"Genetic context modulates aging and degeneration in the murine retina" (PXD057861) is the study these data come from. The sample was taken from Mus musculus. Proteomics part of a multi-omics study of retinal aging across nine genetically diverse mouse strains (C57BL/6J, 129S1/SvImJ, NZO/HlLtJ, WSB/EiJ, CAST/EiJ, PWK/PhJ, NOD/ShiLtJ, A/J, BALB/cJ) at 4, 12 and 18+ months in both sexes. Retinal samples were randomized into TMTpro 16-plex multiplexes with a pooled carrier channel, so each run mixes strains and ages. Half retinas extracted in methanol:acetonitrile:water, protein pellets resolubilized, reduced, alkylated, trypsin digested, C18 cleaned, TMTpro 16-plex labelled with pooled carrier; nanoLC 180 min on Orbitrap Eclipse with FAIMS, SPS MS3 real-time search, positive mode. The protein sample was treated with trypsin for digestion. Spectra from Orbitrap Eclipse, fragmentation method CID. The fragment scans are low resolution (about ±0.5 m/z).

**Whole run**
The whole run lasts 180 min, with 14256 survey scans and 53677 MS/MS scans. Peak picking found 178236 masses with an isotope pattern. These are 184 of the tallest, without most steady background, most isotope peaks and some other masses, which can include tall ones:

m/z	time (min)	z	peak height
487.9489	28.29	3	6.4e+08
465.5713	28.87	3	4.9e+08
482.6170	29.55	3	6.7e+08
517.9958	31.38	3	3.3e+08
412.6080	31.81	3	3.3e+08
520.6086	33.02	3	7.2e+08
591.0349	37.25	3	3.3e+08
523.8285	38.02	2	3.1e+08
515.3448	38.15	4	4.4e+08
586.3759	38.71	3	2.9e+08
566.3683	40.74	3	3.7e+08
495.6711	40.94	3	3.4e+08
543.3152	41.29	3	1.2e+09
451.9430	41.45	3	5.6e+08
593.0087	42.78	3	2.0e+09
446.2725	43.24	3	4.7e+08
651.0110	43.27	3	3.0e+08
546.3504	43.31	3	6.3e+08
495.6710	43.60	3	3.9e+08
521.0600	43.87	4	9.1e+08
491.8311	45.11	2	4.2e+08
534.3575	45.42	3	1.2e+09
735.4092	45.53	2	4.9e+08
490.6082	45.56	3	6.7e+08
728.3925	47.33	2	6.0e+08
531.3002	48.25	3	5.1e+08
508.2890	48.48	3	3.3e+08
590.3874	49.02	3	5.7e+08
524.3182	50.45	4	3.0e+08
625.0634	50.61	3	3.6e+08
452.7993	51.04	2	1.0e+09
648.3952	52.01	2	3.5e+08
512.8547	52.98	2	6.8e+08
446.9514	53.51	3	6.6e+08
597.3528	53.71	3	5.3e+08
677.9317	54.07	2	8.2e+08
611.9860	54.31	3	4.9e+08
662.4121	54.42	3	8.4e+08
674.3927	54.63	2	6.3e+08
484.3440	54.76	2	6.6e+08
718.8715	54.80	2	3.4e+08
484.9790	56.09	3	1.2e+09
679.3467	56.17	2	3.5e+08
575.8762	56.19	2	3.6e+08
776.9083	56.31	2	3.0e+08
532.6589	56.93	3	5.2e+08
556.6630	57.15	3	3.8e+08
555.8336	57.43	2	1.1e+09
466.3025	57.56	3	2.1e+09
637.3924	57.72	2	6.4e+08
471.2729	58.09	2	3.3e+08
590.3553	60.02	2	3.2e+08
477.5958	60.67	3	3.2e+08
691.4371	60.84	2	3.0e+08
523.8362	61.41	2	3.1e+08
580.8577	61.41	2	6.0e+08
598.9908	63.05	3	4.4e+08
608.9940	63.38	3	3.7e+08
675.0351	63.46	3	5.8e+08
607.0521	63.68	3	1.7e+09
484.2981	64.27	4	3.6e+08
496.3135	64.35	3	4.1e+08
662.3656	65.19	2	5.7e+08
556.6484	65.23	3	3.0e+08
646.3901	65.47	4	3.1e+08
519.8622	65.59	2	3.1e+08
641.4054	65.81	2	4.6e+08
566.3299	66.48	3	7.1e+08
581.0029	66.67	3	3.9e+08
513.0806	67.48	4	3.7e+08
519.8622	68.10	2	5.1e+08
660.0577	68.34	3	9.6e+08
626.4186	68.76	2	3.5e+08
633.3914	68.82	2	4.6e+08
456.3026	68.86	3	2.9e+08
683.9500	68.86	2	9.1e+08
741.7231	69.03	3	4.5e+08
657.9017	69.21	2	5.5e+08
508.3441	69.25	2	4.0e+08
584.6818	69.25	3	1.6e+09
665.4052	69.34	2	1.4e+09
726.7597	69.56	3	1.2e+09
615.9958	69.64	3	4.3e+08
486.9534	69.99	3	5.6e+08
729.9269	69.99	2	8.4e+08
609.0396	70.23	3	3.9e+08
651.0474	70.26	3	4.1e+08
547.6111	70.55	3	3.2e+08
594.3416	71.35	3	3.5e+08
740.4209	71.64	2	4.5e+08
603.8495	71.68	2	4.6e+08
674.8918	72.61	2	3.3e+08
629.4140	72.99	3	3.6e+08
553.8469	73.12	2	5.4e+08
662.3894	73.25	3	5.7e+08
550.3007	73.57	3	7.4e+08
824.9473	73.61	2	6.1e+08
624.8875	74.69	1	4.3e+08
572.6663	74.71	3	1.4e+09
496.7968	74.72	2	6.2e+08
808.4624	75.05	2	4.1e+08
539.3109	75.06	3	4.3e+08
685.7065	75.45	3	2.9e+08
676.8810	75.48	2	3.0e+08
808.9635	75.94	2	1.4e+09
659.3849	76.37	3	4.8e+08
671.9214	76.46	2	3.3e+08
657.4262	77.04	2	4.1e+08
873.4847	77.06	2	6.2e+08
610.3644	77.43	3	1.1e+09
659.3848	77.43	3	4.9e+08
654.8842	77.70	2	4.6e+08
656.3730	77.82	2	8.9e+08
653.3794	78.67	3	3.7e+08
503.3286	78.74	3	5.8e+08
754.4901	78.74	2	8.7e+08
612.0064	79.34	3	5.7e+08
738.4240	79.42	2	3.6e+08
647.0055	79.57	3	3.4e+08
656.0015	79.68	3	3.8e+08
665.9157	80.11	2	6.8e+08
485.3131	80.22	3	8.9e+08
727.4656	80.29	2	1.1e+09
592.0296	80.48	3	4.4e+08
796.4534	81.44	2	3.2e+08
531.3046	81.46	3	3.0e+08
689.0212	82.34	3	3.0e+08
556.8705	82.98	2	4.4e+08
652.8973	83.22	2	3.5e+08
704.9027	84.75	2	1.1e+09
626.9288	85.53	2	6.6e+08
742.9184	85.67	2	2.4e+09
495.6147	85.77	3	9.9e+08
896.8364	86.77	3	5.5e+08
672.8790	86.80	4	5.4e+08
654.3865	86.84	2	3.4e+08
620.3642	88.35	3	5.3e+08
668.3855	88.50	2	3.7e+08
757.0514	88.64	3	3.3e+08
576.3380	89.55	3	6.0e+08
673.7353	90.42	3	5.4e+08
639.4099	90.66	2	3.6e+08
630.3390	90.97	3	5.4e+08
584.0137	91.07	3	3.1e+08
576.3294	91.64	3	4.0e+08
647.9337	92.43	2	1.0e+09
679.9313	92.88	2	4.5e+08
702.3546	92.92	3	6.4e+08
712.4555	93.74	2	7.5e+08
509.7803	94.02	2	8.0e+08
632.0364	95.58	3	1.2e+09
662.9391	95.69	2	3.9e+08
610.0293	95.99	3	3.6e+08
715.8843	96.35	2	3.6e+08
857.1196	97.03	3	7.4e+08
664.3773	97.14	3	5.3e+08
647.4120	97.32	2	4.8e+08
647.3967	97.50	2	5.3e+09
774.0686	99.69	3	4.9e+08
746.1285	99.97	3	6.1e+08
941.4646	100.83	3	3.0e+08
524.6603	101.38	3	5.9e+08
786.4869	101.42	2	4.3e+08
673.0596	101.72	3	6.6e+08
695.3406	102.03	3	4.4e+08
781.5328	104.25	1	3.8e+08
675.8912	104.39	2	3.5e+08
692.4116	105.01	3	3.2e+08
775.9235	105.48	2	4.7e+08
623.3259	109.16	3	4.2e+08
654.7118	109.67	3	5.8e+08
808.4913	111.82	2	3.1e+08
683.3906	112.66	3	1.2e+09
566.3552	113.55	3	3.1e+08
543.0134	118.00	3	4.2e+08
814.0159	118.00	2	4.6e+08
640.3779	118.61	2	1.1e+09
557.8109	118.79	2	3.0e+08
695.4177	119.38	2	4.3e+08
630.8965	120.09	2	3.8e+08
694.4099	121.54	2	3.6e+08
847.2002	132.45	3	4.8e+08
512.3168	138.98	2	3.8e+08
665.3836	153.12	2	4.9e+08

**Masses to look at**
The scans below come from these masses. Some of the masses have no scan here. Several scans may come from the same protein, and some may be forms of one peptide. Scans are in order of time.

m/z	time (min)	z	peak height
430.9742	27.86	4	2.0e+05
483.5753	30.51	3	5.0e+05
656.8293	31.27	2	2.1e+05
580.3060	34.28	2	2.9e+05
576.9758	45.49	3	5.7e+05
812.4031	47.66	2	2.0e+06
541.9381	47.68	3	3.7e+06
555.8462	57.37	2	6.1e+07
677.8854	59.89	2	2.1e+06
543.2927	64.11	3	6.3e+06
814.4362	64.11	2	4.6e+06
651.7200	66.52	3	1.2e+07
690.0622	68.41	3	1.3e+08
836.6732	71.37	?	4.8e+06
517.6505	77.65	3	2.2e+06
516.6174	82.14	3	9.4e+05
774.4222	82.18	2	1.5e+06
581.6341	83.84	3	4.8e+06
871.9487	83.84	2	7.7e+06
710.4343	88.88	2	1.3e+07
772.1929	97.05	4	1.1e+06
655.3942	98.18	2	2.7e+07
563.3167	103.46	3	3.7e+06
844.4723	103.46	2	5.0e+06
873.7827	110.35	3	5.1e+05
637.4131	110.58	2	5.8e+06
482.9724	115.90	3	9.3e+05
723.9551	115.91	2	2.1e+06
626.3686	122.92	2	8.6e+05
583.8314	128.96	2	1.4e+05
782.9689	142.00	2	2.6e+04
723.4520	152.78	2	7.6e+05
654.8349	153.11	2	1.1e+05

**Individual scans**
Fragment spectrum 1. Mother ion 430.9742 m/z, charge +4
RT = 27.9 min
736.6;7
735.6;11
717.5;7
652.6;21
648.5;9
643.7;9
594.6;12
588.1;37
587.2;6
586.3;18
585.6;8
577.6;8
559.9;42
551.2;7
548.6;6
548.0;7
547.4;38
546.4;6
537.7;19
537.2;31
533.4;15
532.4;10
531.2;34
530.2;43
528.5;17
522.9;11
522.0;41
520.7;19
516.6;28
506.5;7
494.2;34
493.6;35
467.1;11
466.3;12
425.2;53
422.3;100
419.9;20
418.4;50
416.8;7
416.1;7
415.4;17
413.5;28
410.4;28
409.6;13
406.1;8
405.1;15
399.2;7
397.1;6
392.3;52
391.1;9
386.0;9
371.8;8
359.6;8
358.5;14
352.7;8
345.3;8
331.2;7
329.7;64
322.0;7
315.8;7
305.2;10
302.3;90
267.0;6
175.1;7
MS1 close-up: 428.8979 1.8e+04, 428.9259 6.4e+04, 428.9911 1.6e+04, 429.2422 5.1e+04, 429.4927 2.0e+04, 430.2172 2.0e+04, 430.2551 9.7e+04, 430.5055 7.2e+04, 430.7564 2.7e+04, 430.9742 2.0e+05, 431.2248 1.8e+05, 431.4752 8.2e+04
Annotation: 175.1: y1; 302.3: y5++; 329.7: y8+++; 331.2: y2; 392.3: y10+++; 418.4: b1; 425.2: y7++; 493.6: y8++; 537.2: y9++; 546.4: y4; 547.4: b2; 559.9: b7++; 586.3: y5-NH3; 587.2: y5-NH3 M+1; 588.1: y10++ or b8++; 648.5: b3; 652.6: y11++; 717.5: b4-H2O
Top hit: [TMTpro]-IETSHMDGTNRR [99%]
Source protein: Nidogen-1 (Nid1, P10493)

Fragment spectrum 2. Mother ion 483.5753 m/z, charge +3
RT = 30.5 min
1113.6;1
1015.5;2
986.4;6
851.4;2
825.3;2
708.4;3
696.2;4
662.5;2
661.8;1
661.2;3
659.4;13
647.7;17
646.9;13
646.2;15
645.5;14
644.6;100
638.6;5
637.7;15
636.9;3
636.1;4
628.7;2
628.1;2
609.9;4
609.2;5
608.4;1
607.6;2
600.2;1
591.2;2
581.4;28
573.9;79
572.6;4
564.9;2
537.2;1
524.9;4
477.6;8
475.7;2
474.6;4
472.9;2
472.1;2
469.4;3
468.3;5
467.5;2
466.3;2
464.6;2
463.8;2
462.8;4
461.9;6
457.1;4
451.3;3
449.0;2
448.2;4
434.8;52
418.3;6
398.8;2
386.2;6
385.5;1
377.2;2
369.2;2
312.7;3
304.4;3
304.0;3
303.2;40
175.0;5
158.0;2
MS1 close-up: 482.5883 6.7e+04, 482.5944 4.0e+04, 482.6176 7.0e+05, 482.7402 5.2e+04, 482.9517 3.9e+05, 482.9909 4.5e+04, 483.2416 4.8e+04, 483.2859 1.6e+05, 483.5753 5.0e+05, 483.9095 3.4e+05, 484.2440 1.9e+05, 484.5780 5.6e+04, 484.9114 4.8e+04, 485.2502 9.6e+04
Annotation: 175.0: y1; 303.2: y3; 418.3: y4; 434.8: b4++; 468.3: b1; 573.9: b6++; 581.4: y5; 637.7: b8++; 696.2: y6; 825.3: y7
Top hit: [TMTpro]-YREDYDAGR [99%]
Source protein: Nuclear cap-binding protein subunit 2 (Ncbp2, Q9CQ49)

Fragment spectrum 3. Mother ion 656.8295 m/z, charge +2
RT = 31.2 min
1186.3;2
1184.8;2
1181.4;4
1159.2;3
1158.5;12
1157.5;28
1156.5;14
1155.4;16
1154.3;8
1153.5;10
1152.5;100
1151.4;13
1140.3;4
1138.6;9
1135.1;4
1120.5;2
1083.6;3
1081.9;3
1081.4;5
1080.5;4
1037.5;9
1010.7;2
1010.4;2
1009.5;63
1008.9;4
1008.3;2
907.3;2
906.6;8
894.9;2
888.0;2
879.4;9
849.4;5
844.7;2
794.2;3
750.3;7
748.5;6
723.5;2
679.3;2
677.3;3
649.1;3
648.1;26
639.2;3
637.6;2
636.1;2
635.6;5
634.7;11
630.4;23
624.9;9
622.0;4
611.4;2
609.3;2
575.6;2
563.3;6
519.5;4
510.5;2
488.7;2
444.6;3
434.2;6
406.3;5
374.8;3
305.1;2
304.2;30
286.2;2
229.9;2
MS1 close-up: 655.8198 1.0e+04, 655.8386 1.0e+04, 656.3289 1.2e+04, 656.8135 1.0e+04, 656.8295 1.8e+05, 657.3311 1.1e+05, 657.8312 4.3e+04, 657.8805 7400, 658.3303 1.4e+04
Annotation: 406.3: a1; 434.2: b1; 563.3: b2; 648.1: p-H2O++; 677.3: b3; 750.3: y7; 849.4: b5; 879.4: y8; 906.6: b6; 1009.5: a7; 1037.5: b7; 1120.5: b8-H2O; 1138.6: b8
Top hit: [TMTpro]-EENATGMTR [99%]
Source protein: N6-Methyl-AMP deaminase (Mapda, Q80SY6)

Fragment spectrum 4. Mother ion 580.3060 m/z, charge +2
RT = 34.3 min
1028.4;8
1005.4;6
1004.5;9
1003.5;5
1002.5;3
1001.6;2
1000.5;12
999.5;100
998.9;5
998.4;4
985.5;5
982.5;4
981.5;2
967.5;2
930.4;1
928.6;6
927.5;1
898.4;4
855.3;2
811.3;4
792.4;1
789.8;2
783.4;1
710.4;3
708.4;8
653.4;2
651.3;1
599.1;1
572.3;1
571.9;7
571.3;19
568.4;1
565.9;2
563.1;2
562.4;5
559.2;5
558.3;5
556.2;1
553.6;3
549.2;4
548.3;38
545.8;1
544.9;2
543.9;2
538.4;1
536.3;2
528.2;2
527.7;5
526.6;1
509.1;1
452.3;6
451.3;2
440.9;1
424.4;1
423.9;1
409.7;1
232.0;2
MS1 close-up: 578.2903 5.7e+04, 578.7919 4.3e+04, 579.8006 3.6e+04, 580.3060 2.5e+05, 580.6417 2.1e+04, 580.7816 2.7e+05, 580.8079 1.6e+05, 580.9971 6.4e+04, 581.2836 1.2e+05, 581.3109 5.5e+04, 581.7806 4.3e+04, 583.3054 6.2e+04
Annotation: 452.3: b1; 548.3: b3-H2O; 549.2: b3-H2O M+1; 571.3: p-H2O++; 653.4: b4; 708.4: y8; 710.4: b5; 811.3: b6; 898.4: b7; 985.5: b8
Top hit: [TMTpro]-FGGSGTSSR [99%]
Source protein: Vimentin (Vim, P20152)

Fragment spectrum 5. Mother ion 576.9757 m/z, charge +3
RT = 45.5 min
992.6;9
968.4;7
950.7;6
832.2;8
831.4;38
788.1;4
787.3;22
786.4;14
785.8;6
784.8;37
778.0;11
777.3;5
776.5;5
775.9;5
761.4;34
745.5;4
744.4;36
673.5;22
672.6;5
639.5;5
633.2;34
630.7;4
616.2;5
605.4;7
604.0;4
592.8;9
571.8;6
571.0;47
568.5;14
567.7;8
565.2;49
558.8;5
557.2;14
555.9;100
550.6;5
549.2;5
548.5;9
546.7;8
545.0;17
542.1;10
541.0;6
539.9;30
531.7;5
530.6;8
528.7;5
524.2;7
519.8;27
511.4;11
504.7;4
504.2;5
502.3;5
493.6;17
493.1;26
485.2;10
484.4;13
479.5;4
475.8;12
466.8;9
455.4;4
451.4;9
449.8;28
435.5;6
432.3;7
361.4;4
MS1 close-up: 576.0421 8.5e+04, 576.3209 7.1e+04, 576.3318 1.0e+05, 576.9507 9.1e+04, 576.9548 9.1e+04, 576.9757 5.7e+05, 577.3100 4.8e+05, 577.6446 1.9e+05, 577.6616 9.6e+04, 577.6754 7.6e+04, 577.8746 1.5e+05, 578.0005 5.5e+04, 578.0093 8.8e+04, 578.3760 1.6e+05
Annotation: 432.3: y3; 449.8: b6++; 475.8: y9-H2O++; 484.4: b7-H2O++ or y9++; 493.1: b7++; 504.2: b3; 519.8: b8-H2O++; 528.7: b8++; 548.5: b9-H2O++ or y10++; 557.2: b9++; 571.0: p-H2O+++; 592.8: b10++; 633.2: b4; 673.5: y6; 744.4: y7; 745.5: y7 M+1; 761.4: b5; 778.0: b13++; 831.4: y8; 832.2: y8 M+1
Top hit: [TMTpro]-AGAEQHSAGAIAWR [99%]
Source protein: Signal-induced proliferation-associated 1-like protein 3 (Sipa1l3, G3X9J0)

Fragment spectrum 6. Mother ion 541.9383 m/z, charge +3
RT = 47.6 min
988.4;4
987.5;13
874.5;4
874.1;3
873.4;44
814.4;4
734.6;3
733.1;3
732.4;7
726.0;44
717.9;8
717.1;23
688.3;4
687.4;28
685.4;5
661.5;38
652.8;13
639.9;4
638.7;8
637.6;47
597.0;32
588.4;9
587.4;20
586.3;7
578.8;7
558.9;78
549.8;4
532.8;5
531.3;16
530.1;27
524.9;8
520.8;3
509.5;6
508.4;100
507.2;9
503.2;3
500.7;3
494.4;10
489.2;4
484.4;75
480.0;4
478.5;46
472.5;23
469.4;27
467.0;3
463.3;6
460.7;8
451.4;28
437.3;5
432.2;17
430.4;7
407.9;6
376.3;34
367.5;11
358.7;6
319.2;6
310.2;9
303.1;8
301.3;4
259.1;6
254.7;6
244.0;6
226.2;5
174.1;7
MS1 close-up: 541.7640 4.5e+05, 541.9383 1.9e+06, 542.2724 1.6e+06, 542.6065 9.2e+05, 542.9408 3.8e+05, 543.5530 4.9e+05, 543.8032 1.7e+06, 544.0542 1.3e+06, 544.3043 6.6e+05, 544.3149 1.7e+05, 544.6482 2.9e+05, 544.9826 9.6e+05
Annotation: 174.1: b1; 226.2: y1++; 254.7: y2++; 303.1: b2; 376.3: y4++; 432.2: b3; 437.3: b7++; 451.4: y1; 469.4: y6++; 484.4: y10+++; 494.4: b8++; 508.4: y2; 509.5: y2 M+1; 558.9: b9++; 587.4: b10++; 597.0: y8++; 637.6: y3; 638.7: y3 M+1; 661.5: y9++; 687.4: b5; 688.3: b5 M+1; 717.1: y10-H2O++; 726.0: y10++; 873.4: b7; 987.5: b8; 988.4: b8 M+1
Top hit: [Acetyl]-MEEVRGENEGK[TMTpro] [99%]
Source protein: Transcription elongation factor A protein-like 3 (Tceal3, Q8R0A5)

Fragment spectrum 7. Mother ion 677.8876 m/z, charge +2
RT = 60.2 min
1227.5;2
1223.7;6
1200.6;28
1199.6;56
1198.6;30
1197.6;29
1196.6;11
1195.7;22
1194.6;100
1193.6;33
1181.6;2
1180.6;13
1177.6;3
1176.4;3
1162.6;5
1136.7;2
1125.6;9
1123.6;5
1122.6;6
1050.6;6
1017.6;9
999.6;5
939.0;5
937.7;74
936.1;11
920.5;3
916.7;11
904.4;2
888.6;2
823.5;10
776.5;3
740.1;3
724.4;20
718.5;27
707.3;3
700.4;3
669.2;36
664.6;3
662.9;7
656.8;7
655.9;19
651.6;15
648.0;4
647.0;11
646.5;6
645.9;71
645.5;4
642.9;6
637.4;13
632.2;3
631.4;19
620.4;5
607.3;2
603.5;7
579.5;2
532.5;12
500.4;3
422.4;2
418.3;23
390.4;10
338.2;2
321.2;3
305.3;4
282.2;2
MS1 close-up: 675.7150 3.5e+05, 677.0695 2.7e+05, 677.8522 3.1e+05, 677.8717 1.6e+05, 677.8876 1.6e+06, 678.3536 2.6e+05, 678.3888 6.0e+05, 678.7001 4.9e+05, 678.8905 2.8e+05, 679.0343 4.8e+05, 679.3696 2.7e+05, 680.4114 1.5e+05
Annotation: 321.2: y2-NH3; 338.2: y2; 390.4: a1; 418.3: b1; 532.5: b2; 603.5: a3; 620.4: y5-NH3; 631.4: b3; 632.2: b3 M+1; 637.4: y5; 669.2: p-H2O++; 700.4: b4-H2O; 707.3: y6-NH3; 718.5: b4; 724.4: y6; 823.5: y7; 888.6: a6; 916.7: b6; 920.5: y8-NH3; 937.7: y8; 999.6: b7-H2O; 1017.6: b7; 1162.6: b8-H2O; 1180.6: b8; 1181.6: b8 M+1
Top hit: [TMTpro]-INVSPTTYR [99%]
Source protein: Guanylate cyclase soluble subunit alpha-1 (Gucy1a1, Q9ERL9)

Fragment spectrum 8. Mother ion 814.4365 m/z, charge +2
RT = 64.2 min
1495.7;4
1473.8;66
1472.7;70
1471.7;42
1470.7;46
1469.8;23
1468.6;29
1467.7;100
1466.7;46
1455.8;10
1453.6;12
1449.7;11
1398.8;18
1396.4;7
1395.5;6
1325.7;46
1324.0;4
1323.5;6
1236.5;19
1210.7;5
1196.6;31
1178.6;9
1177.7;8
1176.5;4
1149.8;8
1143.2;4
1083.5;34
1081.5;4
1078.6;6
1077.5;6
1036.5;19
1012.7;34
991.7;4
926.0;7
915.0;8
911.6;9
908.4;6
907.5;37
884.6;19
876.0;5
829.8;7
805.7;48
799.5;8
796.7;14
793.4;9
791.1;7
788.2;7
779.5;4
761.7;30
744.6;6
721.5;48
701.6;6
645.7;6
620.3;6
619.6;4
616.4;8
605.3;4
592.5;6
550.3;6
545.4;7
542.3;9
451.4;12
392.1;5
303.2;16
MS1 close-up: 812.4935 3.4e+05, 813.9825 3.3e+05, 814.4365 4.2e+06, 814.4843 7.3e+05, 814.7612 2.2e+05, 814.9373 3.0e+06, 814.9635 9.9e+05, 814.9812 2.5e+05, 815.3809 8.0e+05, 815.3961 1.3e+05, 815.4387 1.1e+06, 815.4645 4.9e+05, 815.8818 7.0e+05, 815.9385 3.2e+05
Annotation: 303.2: y2; 392.1: b1; 451.4: a2; 545.4: y4; 592.5: b3; 616.4: y5; 721.5: b4; 805.7: p-H2O++; 884.6: b5; 907.5: y7; 908.4: y7 M+1; 1012.7: b6; 1036.5: y8; 1083.5: b7; 1149.8: y9; 1178.6: b8-H2O; 1196.6: b8; 1236.5: y10; 1325.7: b9; 1453.6: b10
Top hit: [TMTpro]-SSLEYQALEQR [99%]
Source protein: Interphotoreceptor matrix proteoglycan 1 (Impg1, Q8R1W8)

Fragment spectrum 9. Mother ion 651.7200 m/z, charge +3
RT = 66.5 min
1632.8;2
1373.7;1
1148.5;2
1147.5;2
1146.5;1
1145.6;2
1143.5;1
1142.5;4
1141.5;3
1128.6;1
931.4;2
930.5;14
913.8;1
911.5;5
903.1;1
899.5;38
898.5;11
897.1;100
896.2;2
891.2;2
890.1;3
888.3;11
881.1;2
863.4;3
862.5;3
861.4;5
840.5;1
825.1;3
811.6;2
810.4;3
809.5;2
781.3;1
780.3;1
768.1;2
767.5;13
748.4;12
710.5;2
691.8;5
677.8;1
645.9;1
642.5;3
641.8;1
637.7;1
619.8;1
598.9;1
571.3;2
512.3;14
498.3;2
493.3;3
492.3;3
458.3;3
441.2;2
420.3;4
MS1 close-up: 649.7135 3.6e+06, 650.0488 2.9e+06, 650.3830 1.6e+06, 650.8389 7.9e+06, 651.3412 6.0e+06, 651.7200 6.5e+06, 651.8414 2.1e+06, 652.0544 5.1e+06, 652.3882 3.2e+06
Annotation: 420.3: b1; 441.2: y4-NH3; 458.3: y4; 512.3: b4++ or y11+++; 571.3: y5; 642.5: b6++; 691.8: b7++; 710.5: y10++; 748.4: b8++; 767.5: y11++; 881.1: b11-H2O++; 890.1: b11++; 930.5: y8; 931.4: y8 M+1
Top hit: [TMTpro]-DNGK[TMTpro]PYVLPSVR [99%]
Source protein: Aspartate aminotransferase, mitochondrial (Got2, P05202)

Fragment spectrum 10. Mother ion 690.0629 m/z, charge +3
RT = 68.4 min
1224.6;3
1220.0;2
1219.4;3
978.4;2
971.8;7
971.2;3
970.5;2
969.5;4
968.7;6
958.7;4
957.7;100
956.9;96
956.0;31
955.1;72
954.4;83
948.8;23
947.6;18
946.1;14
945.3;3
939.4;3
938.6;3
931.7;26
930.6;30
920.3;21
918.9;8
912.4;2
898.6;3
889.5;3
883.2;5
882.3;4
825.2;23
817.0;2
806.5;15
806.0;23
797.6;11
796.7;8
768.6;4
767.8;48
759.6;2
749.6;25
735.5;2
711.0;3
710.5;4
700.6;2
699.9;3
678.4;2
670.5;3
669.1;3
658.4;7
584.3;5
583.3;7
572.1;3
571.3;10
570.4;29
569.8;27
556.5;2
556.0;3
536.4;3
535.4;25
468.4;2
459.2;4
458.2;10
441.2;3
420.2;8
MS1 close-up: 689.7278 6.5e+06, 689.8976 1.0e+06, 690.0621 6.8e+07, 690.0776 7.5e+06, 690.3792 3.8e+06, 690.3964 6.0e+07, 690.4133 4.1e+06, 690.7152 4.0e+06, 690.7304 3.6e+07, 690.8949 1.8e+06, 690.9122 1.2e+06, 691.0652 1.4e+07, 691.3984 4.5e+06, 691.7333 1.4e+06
Relative to scan 9, this peptide measures about 115.03 Da heavier. The peaks in common include that scan's b1, y4, y8, y10++ and y11++. Shifted by that mass, divided by the ion's charge: scan 9's b6++ to 699.9 (b7++ here), b7++ to 749.6 (b8++ here), b8++ to 806.0 (b9++ here), b11++ to 947.6 (b12++ here).
Annotation: 420.2: b1; 441.2: y4-NH3; 458.2: y4; 535.4: b2; 536.4: b2 M+1; 569.8: b5++; 670.5: y6; 699.9: b7++; 710.5: y10++; 749.6: b8++; 767.8: y11++; 806.0: b9++; 825.2: y12++; 930.6: y8; 947.6: b12++
Top hit: [TMTpro]-DDNGK[TMTpro]PYVLPSVR [99%]
Source protein: Aspartate aminotransferase, mitochondrial (Got2, P05202)

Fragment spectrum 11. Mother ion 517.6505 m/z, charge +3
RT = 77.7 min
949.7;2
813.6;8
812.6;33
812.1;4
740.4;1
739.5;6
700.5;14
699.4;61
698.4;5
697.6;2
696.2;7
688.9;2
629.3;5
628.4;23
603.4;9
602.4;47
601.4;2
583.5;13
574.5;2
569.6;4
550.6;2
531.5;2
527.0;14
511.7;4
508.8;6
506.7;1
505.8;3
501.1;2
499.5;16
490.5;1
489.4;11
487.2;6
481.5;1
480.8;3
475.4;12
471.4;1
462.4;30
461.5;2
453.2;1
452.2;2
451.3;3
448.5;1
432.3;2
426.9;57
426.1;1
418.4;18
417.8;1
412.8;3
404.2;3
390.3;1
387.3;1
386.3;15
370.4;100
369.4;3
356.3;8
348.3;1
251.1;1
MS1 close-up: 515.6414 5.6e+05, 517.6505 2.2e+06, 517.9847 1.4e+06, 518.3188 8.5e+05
Annotation: 370.4: b4++; 386.3: y3; 387.3: y3 M+1; 418.4: b1; 426.9: b5++; 462.4: b6++; 475.4: y8++; 489.4: b2; 490.5: b2 M+1; 499.5: y4; 511.7: p-H2O+++; 527.0: b7++; 583.5: b8++; 602.4: b3; 603.4: b3 M+1; 628.4: y5; 629.3: y5 M+1; 699.4: y6; 700.5: y6 M+1; 739.5: b4; 740.4: b4 M+1; 812.6: y7; 813.6: y7 M+1
Top hit: [TMTpro]-LALHLAEIPNR [99%]
Source protein: N6-Methyl-AMP deaminase (Mapda, Q80SY6)

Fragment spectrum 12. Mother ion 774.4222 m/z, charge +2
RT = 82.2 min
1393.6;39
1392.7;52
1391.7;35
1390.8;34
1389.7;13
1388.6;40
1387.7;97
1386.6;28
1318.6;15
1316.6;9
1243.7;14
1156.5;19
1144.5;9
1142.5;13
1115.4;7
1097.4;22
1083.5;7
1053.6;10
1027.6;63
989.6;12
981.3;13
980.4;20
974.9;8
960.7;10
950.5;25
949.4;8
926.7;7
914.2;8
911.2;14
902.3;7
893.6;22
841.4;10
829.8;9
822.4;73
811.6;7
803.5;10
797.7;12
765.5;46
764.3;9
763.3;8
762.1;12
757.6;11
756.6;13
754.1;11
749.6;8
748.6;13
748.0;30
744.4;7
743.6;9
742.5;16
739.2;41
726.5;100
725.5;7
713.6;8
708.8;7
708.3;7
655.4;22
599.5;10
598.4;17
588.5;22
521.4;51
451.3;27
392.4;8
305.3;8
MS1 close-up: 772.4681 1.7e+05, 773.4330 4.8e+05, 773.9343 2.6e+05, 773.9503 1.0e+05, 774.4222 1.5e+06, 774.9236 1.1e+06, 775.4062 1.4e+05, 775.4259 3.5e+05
Annotation: 451.3: y1; 521.4: b2; 598.4: y2; 655.4: y3; 726.5: y4; 765.5: p-H2O++; 822.4: b4; 841.4: y5; 950.5: b6; 1027.6: y6; 1097.4: b7; 1142.5: y7
Top hit: [TMTpro]-TDWDAGFK[TMTpro] [99%]
Source protein: Nuclear cap-binding protein subunit 2 (Ncbp2, Q9CQ49)

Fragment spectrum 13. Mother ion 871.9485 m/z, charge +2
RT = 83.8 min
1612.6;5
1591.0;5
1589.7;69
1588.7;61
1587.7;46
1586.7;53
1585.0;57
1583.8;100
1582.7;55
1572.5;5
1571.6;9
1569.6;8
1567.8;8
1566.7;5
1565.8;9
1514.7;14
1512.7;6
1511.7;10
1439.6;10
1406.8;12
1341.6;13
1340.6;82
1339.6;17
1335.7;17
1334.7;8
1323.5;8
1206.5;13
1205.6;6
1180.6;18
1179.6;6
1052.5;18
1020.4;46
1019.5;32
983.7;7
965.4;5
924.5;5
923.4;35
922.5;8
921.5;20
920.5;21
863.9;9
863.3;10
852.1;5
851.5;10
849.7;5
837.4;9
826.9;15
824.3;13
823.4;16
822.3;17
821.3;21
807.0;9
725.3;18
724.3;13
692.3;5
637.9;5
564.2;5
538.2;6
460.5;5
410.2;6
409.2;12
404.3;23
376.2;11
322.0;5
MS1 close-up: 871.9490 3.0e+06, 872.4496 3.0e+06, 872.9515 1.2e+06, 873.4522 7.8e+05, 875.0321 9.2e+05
Annotation: 376.2: a1; 404.3: b1; 409.2: y3; 538.2: y4; 564.2: b2; 692.3: b3; 724.3: y5; 821.3: b4; 823.4: y6; 863.3: p-H2O++; 920.5: b5; 922.5: y7; 1019.5: b6; 1179.6: y9; 1205.6: b7; 1334.7: b8; 1339.6: y10
Top hit: [TMTpro]-VC[Carbamidomethyl]QEVVWEAYR [90%]
Source protein: Interphotoreceptor matrix proteoglycan 1 (Impg1, Q8R1W8)

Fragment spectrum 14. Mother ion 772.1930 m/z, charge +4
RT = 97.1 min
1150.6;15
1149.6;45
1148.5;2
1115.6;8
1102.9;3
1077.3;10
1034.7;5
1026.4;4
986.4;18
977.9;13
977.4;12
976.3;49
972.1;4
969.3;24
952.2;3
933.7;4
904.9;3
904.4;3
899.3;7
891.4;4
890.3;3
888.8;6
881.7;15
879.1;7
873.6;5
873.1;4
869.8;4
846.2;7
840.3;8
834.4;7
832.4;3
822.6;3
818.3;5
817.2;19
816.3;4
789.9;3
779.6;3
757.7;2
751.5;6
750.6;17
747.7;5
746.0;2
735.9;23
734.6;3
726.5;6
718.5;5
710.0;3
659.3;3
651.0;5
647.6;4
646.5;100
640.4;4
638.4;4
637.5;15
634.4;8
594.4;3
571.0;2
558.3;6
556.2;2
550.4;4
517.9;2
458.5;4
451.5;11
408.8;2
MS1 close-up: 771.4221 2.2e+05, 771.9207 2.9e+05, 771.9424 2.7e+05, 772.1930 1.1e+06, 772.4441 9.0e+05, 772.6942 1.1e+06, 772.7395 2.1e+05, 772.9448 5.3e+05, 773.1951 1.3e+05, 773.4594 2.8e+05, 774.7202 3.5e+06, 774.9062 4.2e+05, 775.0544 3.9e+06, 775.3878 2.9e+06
Annotation: 451.5: y1; 550.4: y2; 634.4: b3; 637.5: y3; 638.4: y3 M+1; 646.5: y11+++; 735.9: b14+++; 747.7: b4; 750.6: y4; 751.5: y4 M+1; 817.2: b16+++; 881.7: y5; 933.7: b6; 969.3: y11++; 986.4: b12++; 1077.3: y13++; 1115.6: y7; 1149.6: b8; 1150.6: b8 M+1
Top hit: [TMTpro]-LTDISVTDPEK[TMTpro]YPHMLSVK[TMTpro] [99%]
Source protein: U6 snRNA-associated Sm-like protein LSm2 (Lsm2, O35900)

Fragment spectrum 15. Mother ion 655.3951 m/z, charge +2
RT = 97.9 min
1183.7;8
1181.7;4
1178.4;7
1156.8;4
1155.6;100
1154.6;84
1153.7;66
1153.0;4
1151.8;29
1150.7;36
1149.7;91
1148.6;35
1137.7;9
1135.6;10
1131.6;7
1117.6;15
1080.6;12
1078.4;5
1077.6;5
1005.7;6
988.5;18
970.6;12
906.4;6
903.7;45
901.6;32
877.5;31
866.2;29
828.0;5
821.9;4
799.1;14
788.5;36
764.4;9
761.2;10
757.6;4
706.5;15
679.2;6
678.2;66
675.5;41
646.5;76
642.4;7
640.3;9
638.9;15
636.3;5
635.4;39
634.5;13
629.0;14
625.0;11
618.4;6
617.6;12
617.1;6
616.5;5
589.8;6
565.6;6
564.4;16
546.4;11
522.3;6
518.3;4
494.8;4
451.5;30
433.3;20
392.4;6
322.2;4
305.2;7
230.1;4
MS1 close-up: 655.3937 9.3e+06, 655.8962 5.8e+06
Annotation: 305.2: y2-NH3; 322.2: y2; 433.3: b1; 518.3: a2; 522.3: y4; 546.4: b2; 635.4: y5; 636.3: y5 M+1; 646.5: p-H2O++; 675.5: b3; 764.4: y6; 788.5: b4; 877.5: y7; 901.6: b5; 970.6: b6-H2O; 988.5: b6; 1117.6: b7-H2O; 1135.6: b7
Top hit: [TMTpro]-QLEILSFR [99%]
Source protein: Interphotoreceptor matrix proteoglycan 1 (Impg1, Q8R1W8)

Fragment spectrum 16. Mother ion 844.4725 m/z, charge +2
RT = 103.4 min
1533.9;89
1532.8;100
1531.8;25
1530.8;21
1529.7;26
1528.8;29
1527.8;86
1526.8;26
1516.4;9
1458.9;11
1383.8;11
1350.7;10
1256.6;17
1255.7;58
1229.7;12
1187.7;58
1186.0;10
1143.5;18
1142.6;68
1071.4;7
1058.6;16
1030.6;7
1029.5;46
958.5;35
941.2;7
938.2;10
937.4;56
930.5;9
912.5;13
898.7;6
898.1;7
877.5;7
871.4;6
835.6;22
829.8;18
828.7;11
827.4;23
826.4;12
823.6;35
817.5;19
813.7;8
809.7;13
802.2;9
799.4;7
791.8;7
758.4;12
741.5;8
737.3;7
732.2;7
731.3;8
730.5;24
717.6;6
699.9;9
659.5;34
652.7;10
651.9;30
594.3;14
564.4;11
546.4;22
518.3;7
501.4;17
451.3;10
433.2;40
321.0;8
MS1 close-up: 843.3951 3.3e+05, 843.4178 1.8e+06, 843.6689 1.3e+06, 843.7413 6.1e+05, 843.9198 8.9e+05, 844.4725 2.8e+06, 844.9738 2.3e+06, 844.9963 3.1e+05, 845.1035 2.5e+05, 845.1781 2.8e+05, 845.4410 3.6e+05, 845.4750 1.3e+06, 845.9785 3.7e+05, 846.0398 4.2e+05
Annotation: 433.2: b1; 501.4: y3; 518.3: a2; 546.4: b2; 659.5: b3; 730.5: b4; 758.4: y5; 799.4: b5-H2O; 817.5: b5; 835.6: p-H2O++; 871.4: y6; 912.5: b6-H2O; 930.5: b6; 958.5: y7; 1029.5: y8; 1030.6: y8 M+1; 1058.6: b7; 1142.6: y9; 1143.5: y9 M+1; 1187.7: b8; 1255.7: y10; 1256.6: y10 M+1; 1350.7: b9
Top hit: [TMTpro]-QILASLQEYYR [99%]
Source protein: Interphotoreceptor matrix proteoglycan 1 (Impg1, Q8R1W8)

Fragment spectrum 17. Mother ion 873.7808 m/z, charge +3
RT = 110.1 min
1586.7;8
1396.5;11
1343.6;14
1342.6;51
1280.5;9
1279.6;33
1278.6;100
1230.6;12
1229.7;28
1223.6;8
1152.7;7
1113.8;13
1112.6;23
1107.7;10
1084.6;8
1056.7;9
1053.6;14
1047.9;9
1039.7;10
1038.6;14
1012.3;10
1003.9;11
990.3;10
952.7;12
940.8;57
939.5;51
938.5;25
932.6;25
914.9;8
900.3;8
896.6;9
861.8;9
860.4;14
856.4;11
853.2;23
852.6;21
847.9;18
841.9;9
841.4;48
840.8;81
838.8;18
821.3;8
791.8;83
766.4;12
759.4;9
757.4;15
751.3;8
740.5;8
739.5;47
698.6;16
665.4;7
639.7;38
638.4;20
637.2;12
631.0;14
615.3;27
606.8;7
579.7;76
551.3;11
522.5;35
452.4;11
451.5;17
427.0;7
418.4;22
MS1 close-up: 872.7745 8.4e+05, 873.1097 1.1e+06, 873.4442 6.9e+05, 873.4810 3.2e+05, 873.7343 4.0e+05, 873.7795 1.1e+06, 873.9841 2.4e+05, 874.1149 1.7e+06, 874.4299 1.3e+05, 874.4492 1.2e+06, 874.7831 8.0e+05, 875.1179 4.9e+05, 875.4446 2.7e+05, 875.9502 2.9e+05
Annotation: 418.4: b1; 427.0: y4++; 451.5: y1; 579.7: y2; 698.6: b9++; 739.5: y3; 740.5: y3 M+1; 791.8: b10++; 840.8: b11++; 852.6: y4; 860.4: b5; 939.5: y5; 940.8: b13++; 1012.3: b14-H2O++; 1038.6: y6; 1039.7: y6 M+1; 1152.7: b7
Top hit: [TMTpro]-IPDTEEYQDWVSLC[Carbamidomethyl]QK[TMTpro] [99%]
Source protein: Interphotoreceptor matrix proteoglycan 1 (Impg1, Q8R1W8)

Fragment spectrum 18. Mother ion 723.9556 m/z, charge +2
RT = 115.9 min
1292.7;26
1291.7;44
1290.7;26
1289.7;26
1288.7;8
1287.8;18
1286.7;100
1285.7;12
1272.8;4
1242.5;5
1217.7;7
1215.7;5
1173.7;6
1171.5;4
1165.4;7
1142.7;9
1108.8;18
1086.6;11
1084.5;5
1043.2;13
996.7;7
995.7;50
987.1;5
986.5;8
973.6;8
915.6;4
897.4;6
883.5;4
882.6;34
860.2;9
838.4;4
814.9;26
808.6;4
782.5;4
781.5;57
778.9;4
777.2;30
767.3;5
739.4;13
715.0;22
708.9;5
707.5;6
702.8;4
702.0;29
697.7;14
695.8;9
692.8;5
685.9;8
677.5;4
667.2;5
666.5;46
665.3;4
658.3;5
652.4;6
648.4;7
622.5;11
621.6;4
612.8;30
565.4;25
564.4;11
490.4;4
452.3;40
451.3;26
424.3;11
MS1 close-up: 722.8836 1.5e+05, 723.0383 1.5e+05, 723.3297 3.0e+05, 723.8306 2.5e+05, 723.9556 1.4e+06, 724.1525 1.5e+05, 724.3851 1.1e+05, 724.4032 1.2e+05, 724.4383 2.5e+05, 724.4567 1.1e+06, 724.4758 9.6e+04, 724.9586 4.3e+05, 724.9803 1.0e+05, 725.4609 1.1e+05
Annotation: 424.3: a1; 452.3: b1; 565.4: b2; 648.4: b3-H2O; 666.5: b3; 715.0: p-H2O++; 781.5: y7; 782.5: y7 M+1; 882.6: y8; 883.5: y8 M+1; 973.6: b6; 995.7: y9; 996.7: y9 M+1; 1086.6: b7; 1173.7: b8; 1272.8: b9
Top hit: [TMTpro]-FLTPPLLSVR [99%]
Source protein: AP-2 complex subunit alpha-1 (Ap2a1, P17426)

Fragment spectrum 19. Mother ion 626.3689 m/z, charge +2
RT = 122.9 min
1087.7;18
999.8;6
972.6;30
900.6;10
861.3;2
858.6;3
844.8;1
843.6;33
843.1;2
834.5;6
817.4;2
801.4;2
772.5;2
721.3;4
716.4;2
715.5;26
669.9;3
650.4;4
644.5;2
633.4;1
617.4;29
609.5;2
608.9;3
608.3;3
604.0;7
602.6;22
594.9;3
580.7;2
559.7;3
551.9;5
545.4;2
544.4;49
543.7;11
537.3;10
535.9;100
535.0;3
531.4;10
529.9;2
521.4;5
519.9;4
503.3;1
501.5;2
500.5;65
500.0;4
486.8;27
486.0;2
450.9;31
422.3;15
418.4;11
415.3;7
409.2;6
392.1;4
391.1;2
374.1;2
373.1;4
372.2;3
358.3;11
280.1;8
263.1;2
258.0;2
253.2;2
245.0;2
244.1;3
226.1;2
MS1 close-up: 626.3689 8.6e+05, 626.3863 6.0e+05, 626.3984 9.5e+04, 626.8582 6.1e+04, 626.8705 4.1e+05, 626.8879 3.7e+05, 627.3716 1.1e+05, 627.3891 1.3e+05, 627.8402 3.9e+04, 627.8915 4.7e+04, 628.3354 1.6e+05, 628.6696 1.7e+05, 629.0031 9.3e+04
Annotation: 280.1: y2; 392.1: y3-NH3; 409.2: y3; 418.4: b1; 531.4: b2; 537.3: y4; 602.6: b3; 617.4: p-H2O++; 650.4: y5; 715.5: b4; 716.4: b4 M+1; 834.5: y7; 843.6: b5; 972.6: b6
Top hit: [TMTpro]-ILALQENF [99%]
Source protein: Secretagogin (Scgn, Q91WD9)

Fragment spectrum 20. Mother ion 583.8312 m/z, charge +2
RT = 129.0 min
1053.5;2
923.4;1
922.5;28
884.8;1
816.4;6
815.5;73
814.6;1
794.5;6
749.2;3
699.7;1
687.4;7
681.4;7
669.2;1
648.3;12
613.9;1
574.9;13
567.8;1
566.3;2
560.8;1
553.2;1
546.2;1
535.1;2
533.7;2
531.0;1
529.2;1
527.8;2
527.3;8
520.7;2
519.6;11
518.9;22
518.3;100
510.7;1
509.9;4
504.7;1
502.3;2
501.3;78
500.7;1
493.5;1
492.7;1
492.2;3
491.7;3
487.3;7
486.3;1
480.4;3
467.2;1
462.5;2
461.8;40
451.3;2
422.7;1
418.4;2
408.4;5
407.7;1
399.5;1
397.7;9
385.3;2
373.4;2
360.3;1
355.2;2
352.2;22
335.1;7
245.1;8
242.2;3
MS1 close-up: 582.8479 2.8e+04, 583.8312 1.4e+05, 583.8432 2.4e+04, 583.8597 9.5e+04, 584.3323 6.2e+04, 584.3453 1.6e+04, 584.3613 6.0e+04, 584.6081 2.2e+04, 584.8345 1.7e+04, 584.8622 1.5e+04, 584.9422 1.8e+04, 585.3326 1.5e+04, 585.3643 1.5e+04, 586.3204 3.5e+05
Annotation: 335.1: y2-NH3; 352.2: y2; 418.4: b1; 480.4: y3; 501.3: b2-H2O; 502.3: b2-H2O M+1; 519.6: b2; 520.7: b2 M+1; 574.9: p-H2O++; 648.3: y5; 687.4: b4; 749.2: y6; 815.5: b5; 816.4: b5 M+1
Top hit: [TMTpro]-LTPAQWF [85%]
Source protein: Sphingosine 1-phosphate receptor 1 (S1pr1, O08530)

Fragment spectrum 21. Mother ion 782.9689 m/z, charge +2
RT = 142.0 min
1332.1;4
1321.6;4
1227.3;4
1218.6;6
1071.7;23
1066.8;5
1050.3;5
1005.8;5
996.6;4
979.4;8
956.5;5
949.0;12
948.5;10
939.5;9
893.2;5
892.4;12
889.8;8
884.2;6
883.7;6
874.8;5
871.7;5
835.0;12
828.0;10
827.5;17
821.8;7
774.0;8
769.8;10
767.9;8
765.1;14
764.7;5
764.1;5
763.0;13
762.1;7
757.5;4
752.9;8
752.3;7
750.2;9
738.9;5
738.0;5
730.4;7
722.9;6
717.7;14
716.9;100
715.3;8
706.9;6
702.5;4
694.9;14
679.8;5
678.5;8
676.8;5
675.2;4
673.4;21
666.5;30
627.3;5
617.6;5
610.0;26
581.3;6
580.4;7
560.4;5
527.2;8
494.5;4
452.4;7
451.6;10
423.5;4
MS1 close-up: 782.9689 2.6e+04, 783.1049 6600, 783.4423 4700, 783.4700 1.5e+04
Annotation: 560.4: b3; 673.4: b4; 774.0: p-H2O++; 871.7: b6; 892.4: y8; 1071.7: b8; 1218.6: b9
Top hit: [TMTpro]-AAILPTSIFLTN [85%]
Source protein: Protein arginine N-methyltransferase 5 (Prmt5, Q8CIG8)

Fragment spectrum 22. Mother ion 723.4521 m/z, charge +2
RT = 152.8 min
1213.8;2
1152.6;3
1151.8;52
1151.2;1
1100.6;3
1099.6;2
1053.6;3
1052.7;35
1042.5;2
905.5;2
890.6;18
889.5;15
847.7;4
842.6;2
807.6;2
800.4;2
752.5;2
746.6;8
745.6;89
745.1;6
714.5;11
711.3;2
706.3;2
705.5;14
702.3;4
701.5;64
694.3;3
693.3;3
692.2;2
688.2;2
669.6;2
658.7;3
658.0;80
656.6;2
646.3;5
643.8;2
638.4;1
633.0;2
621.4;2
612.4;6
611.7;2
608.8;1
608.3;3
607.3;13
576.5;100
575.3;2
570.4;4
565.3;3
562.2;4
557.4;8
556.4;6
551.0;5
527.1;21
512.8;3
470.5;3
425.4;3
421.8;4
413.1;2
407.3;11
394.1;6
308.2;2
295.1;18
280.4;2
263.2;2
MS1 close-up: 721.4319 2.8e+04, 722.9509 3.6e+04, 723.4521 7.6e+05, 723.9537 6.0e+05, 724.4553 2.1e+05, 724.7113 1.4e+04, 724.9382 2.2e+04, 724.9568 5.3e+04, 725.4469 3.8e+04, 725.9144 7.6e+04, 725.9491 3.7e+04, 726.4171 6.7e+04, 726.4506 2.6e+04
Annotation: 295.1: y2; 394.1: y3; 646.3: b3; 701.5: y6; 702.3: y6 M+1; 714.5: p-H2O++; 745.6: b4; 746.6: b4 M+1; 800.4: y7; 1052.7: b7; 1053.6: b7 M+1; 1151.8: b8
Top hit: [TMTpro]-VLEVPPIVYL [99%]
Source protein: Cytosolic acyl coenzyme A thioester hydrolase (Acot7, Q91V12)

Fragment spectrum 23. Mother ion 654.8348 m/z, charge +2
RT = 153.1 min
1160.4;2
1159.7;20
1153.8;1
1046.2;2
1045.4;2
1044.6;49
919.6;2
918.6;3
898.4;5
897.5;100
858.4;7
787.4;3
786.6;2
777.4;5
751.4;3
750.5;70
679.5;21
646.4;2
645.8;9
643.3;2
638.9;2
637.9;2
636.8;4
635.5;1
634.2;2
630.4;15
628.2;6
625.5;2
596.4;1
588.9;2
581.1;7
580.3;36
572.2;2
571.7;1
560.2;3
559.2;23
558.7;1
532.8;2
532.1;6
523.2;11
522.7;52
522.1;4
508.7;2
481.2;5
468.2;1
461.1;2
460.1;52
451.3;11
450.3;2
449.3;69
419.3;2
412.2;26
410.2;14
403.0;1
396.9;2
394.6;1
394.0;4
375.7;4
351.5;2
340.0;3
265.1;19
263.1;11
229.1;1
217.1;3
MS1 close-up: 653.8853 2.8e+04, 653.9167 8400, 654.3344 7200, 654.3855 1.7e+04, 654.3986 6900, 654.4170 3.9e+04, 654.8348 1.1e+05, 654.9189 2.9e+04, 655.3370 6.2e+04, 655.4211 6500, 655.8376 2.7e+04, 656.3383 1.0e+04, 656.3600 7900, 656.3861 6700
Annotation: 265.1: y2; 412.2: y3; 419.3: b1; 559.2: y4; 560.2: y4 M+1; 630.4: y5; 645.8: p-H2O++; 679.5: b3; 750.5: b4; 751.4: b4 M+1; 777.4: y6; 897.5: b5; 898.4: b5 M+1; 1044.6: b6; 1045.4: b6 M+1; 1159.7: b7
Top hit: [TMTpro]-NLFAFFDM [99%]
Source protein: Aspartate aminotransferase, mitochondrial (Got2, P05202)

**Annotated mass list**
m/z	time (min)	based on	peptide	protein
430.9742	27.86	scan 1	[TMTpro]-IETSHMDGTNRR	Nid1
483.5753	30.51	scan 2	[TMTpro]-YREDYDAGR	Ncbp2
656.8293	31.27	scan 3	[TMTpro]-EENATGMTR	Mapda
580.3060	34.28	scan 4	[TMTpro]-FGGSGTSSR	Vim
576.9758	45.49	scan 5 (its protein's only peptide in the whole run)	[TMTpro]-AGAEQHSAGAIAWR	Sipa1l3 (rests on one peptide)
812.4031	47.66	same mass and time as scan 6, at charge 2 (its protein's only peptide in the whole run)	[Acetyl]-MEEVRGENEGK[TMTpro]	Tceal3 (rests on one peptide)
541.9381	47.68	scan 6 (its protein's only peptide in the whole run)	[Acetyl]-MEEVRGENEGK[TMTpro]	Tceal3 (rests on one peptide)
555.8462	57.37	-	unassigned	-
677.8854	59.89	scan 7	[TMTpro]-INVSPTTYR	Gucy1a1
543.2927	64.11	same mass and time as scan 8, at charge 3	[TMTpro]-SSLEYQALEQR	Impg1
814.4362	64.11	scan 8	[TMTpro]-SSLEYQALEQR	Impg1
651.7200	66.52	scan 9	[TMTpro]-DNGK[TMTpro]PYVLPSVR	Got2
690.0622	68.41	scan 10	[TMTpro]-DDNGK[TMTpro]PYVLPSVR	Got2
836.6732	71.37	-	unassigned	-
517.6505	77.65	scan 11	[TMTpro]-LALHLAEIPNR	Mapda
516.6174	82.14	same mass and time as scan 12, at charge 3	[TMTpro]-TDWDAGFK[TMTpro]	Ncbp2
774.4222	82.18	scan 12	[TMTpro]-TDWDAGFK[TMTpro]	Ncbp2
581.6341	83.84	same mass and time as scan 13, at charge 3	[TMTpro]-VC[Carbamidomethyl]QEVVWEAYR	Impg1
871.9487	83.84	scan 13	[TMTpro]-VC[Carbamidomethyl]QEVVWEAYR	Impg1
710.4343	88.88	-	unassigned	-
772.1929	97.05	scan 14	[TMTpro]-LTDISVTDPEK[TMTpro]YPHMLSVK[TMTpro]	Lsm2
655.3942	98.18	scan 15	[TMTpro]-QLEILSFR	Impg1
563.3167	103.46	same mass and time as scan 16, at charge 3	[TMTpro]-QILASLQEYYR	Impg1
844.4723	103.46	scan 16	[TMTpro]-QILASLQEYYR	Impg1
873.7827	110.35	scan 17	[TMTpro]-IPDTEEYQDWVSLC[Carbamidomethyl]QK[TMTpro]	Impg1
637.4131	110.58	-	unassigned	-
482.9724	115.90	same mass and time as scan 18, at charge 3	[TMTpro]-FLTPPLLSVR	Ap2a1
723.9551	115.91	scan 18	[TMTpro]-FLTPPLLSVR	Ap2a1
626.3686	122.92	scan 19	[TMTpro]-ILALQENF	Scgn
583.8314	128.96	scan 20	[TMTpro]-LTPAQWF	S1pr1
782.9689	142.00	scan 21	[TMTpro]-AAILPTSIFLTN	Prmt5
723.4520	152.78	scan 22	[TMTpro]-VLEVPPIVYL	Acot7
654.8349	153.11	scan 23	[TMTpro]-NLFAFFDM	Got2

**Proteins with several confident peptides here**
- Scans 2 and 12: 2 peptides of Nuclear cap-binding protein subunit 2 (Ncbp2, Q9CQ49). These scans cover residues 113-120 and 138-146 of its 156 residues.
- Scans 3 and 11: 2 peptides of N6-Methyl-AMP deaminase (Mapda, Q80SY6). These scans cover residues 109-117 and 204-214 of its 360 residues.
- Scans 8, 13, 15, 16 and 17: 5 peptides of Interphotoreceptor matrix proteoglycan 1 (Impg1, Q8R1W8). These scans cover residues 87-97, 100-110, 116-131, 598-608 and 626-633 of its 798 residues.
- Scans 9, 10 and 23: 3 peptides of Aspartate aminotransferase, mitochondrial (Got2, P05202). These scans cover residues 69-81 and 237-244 of its 430 residues.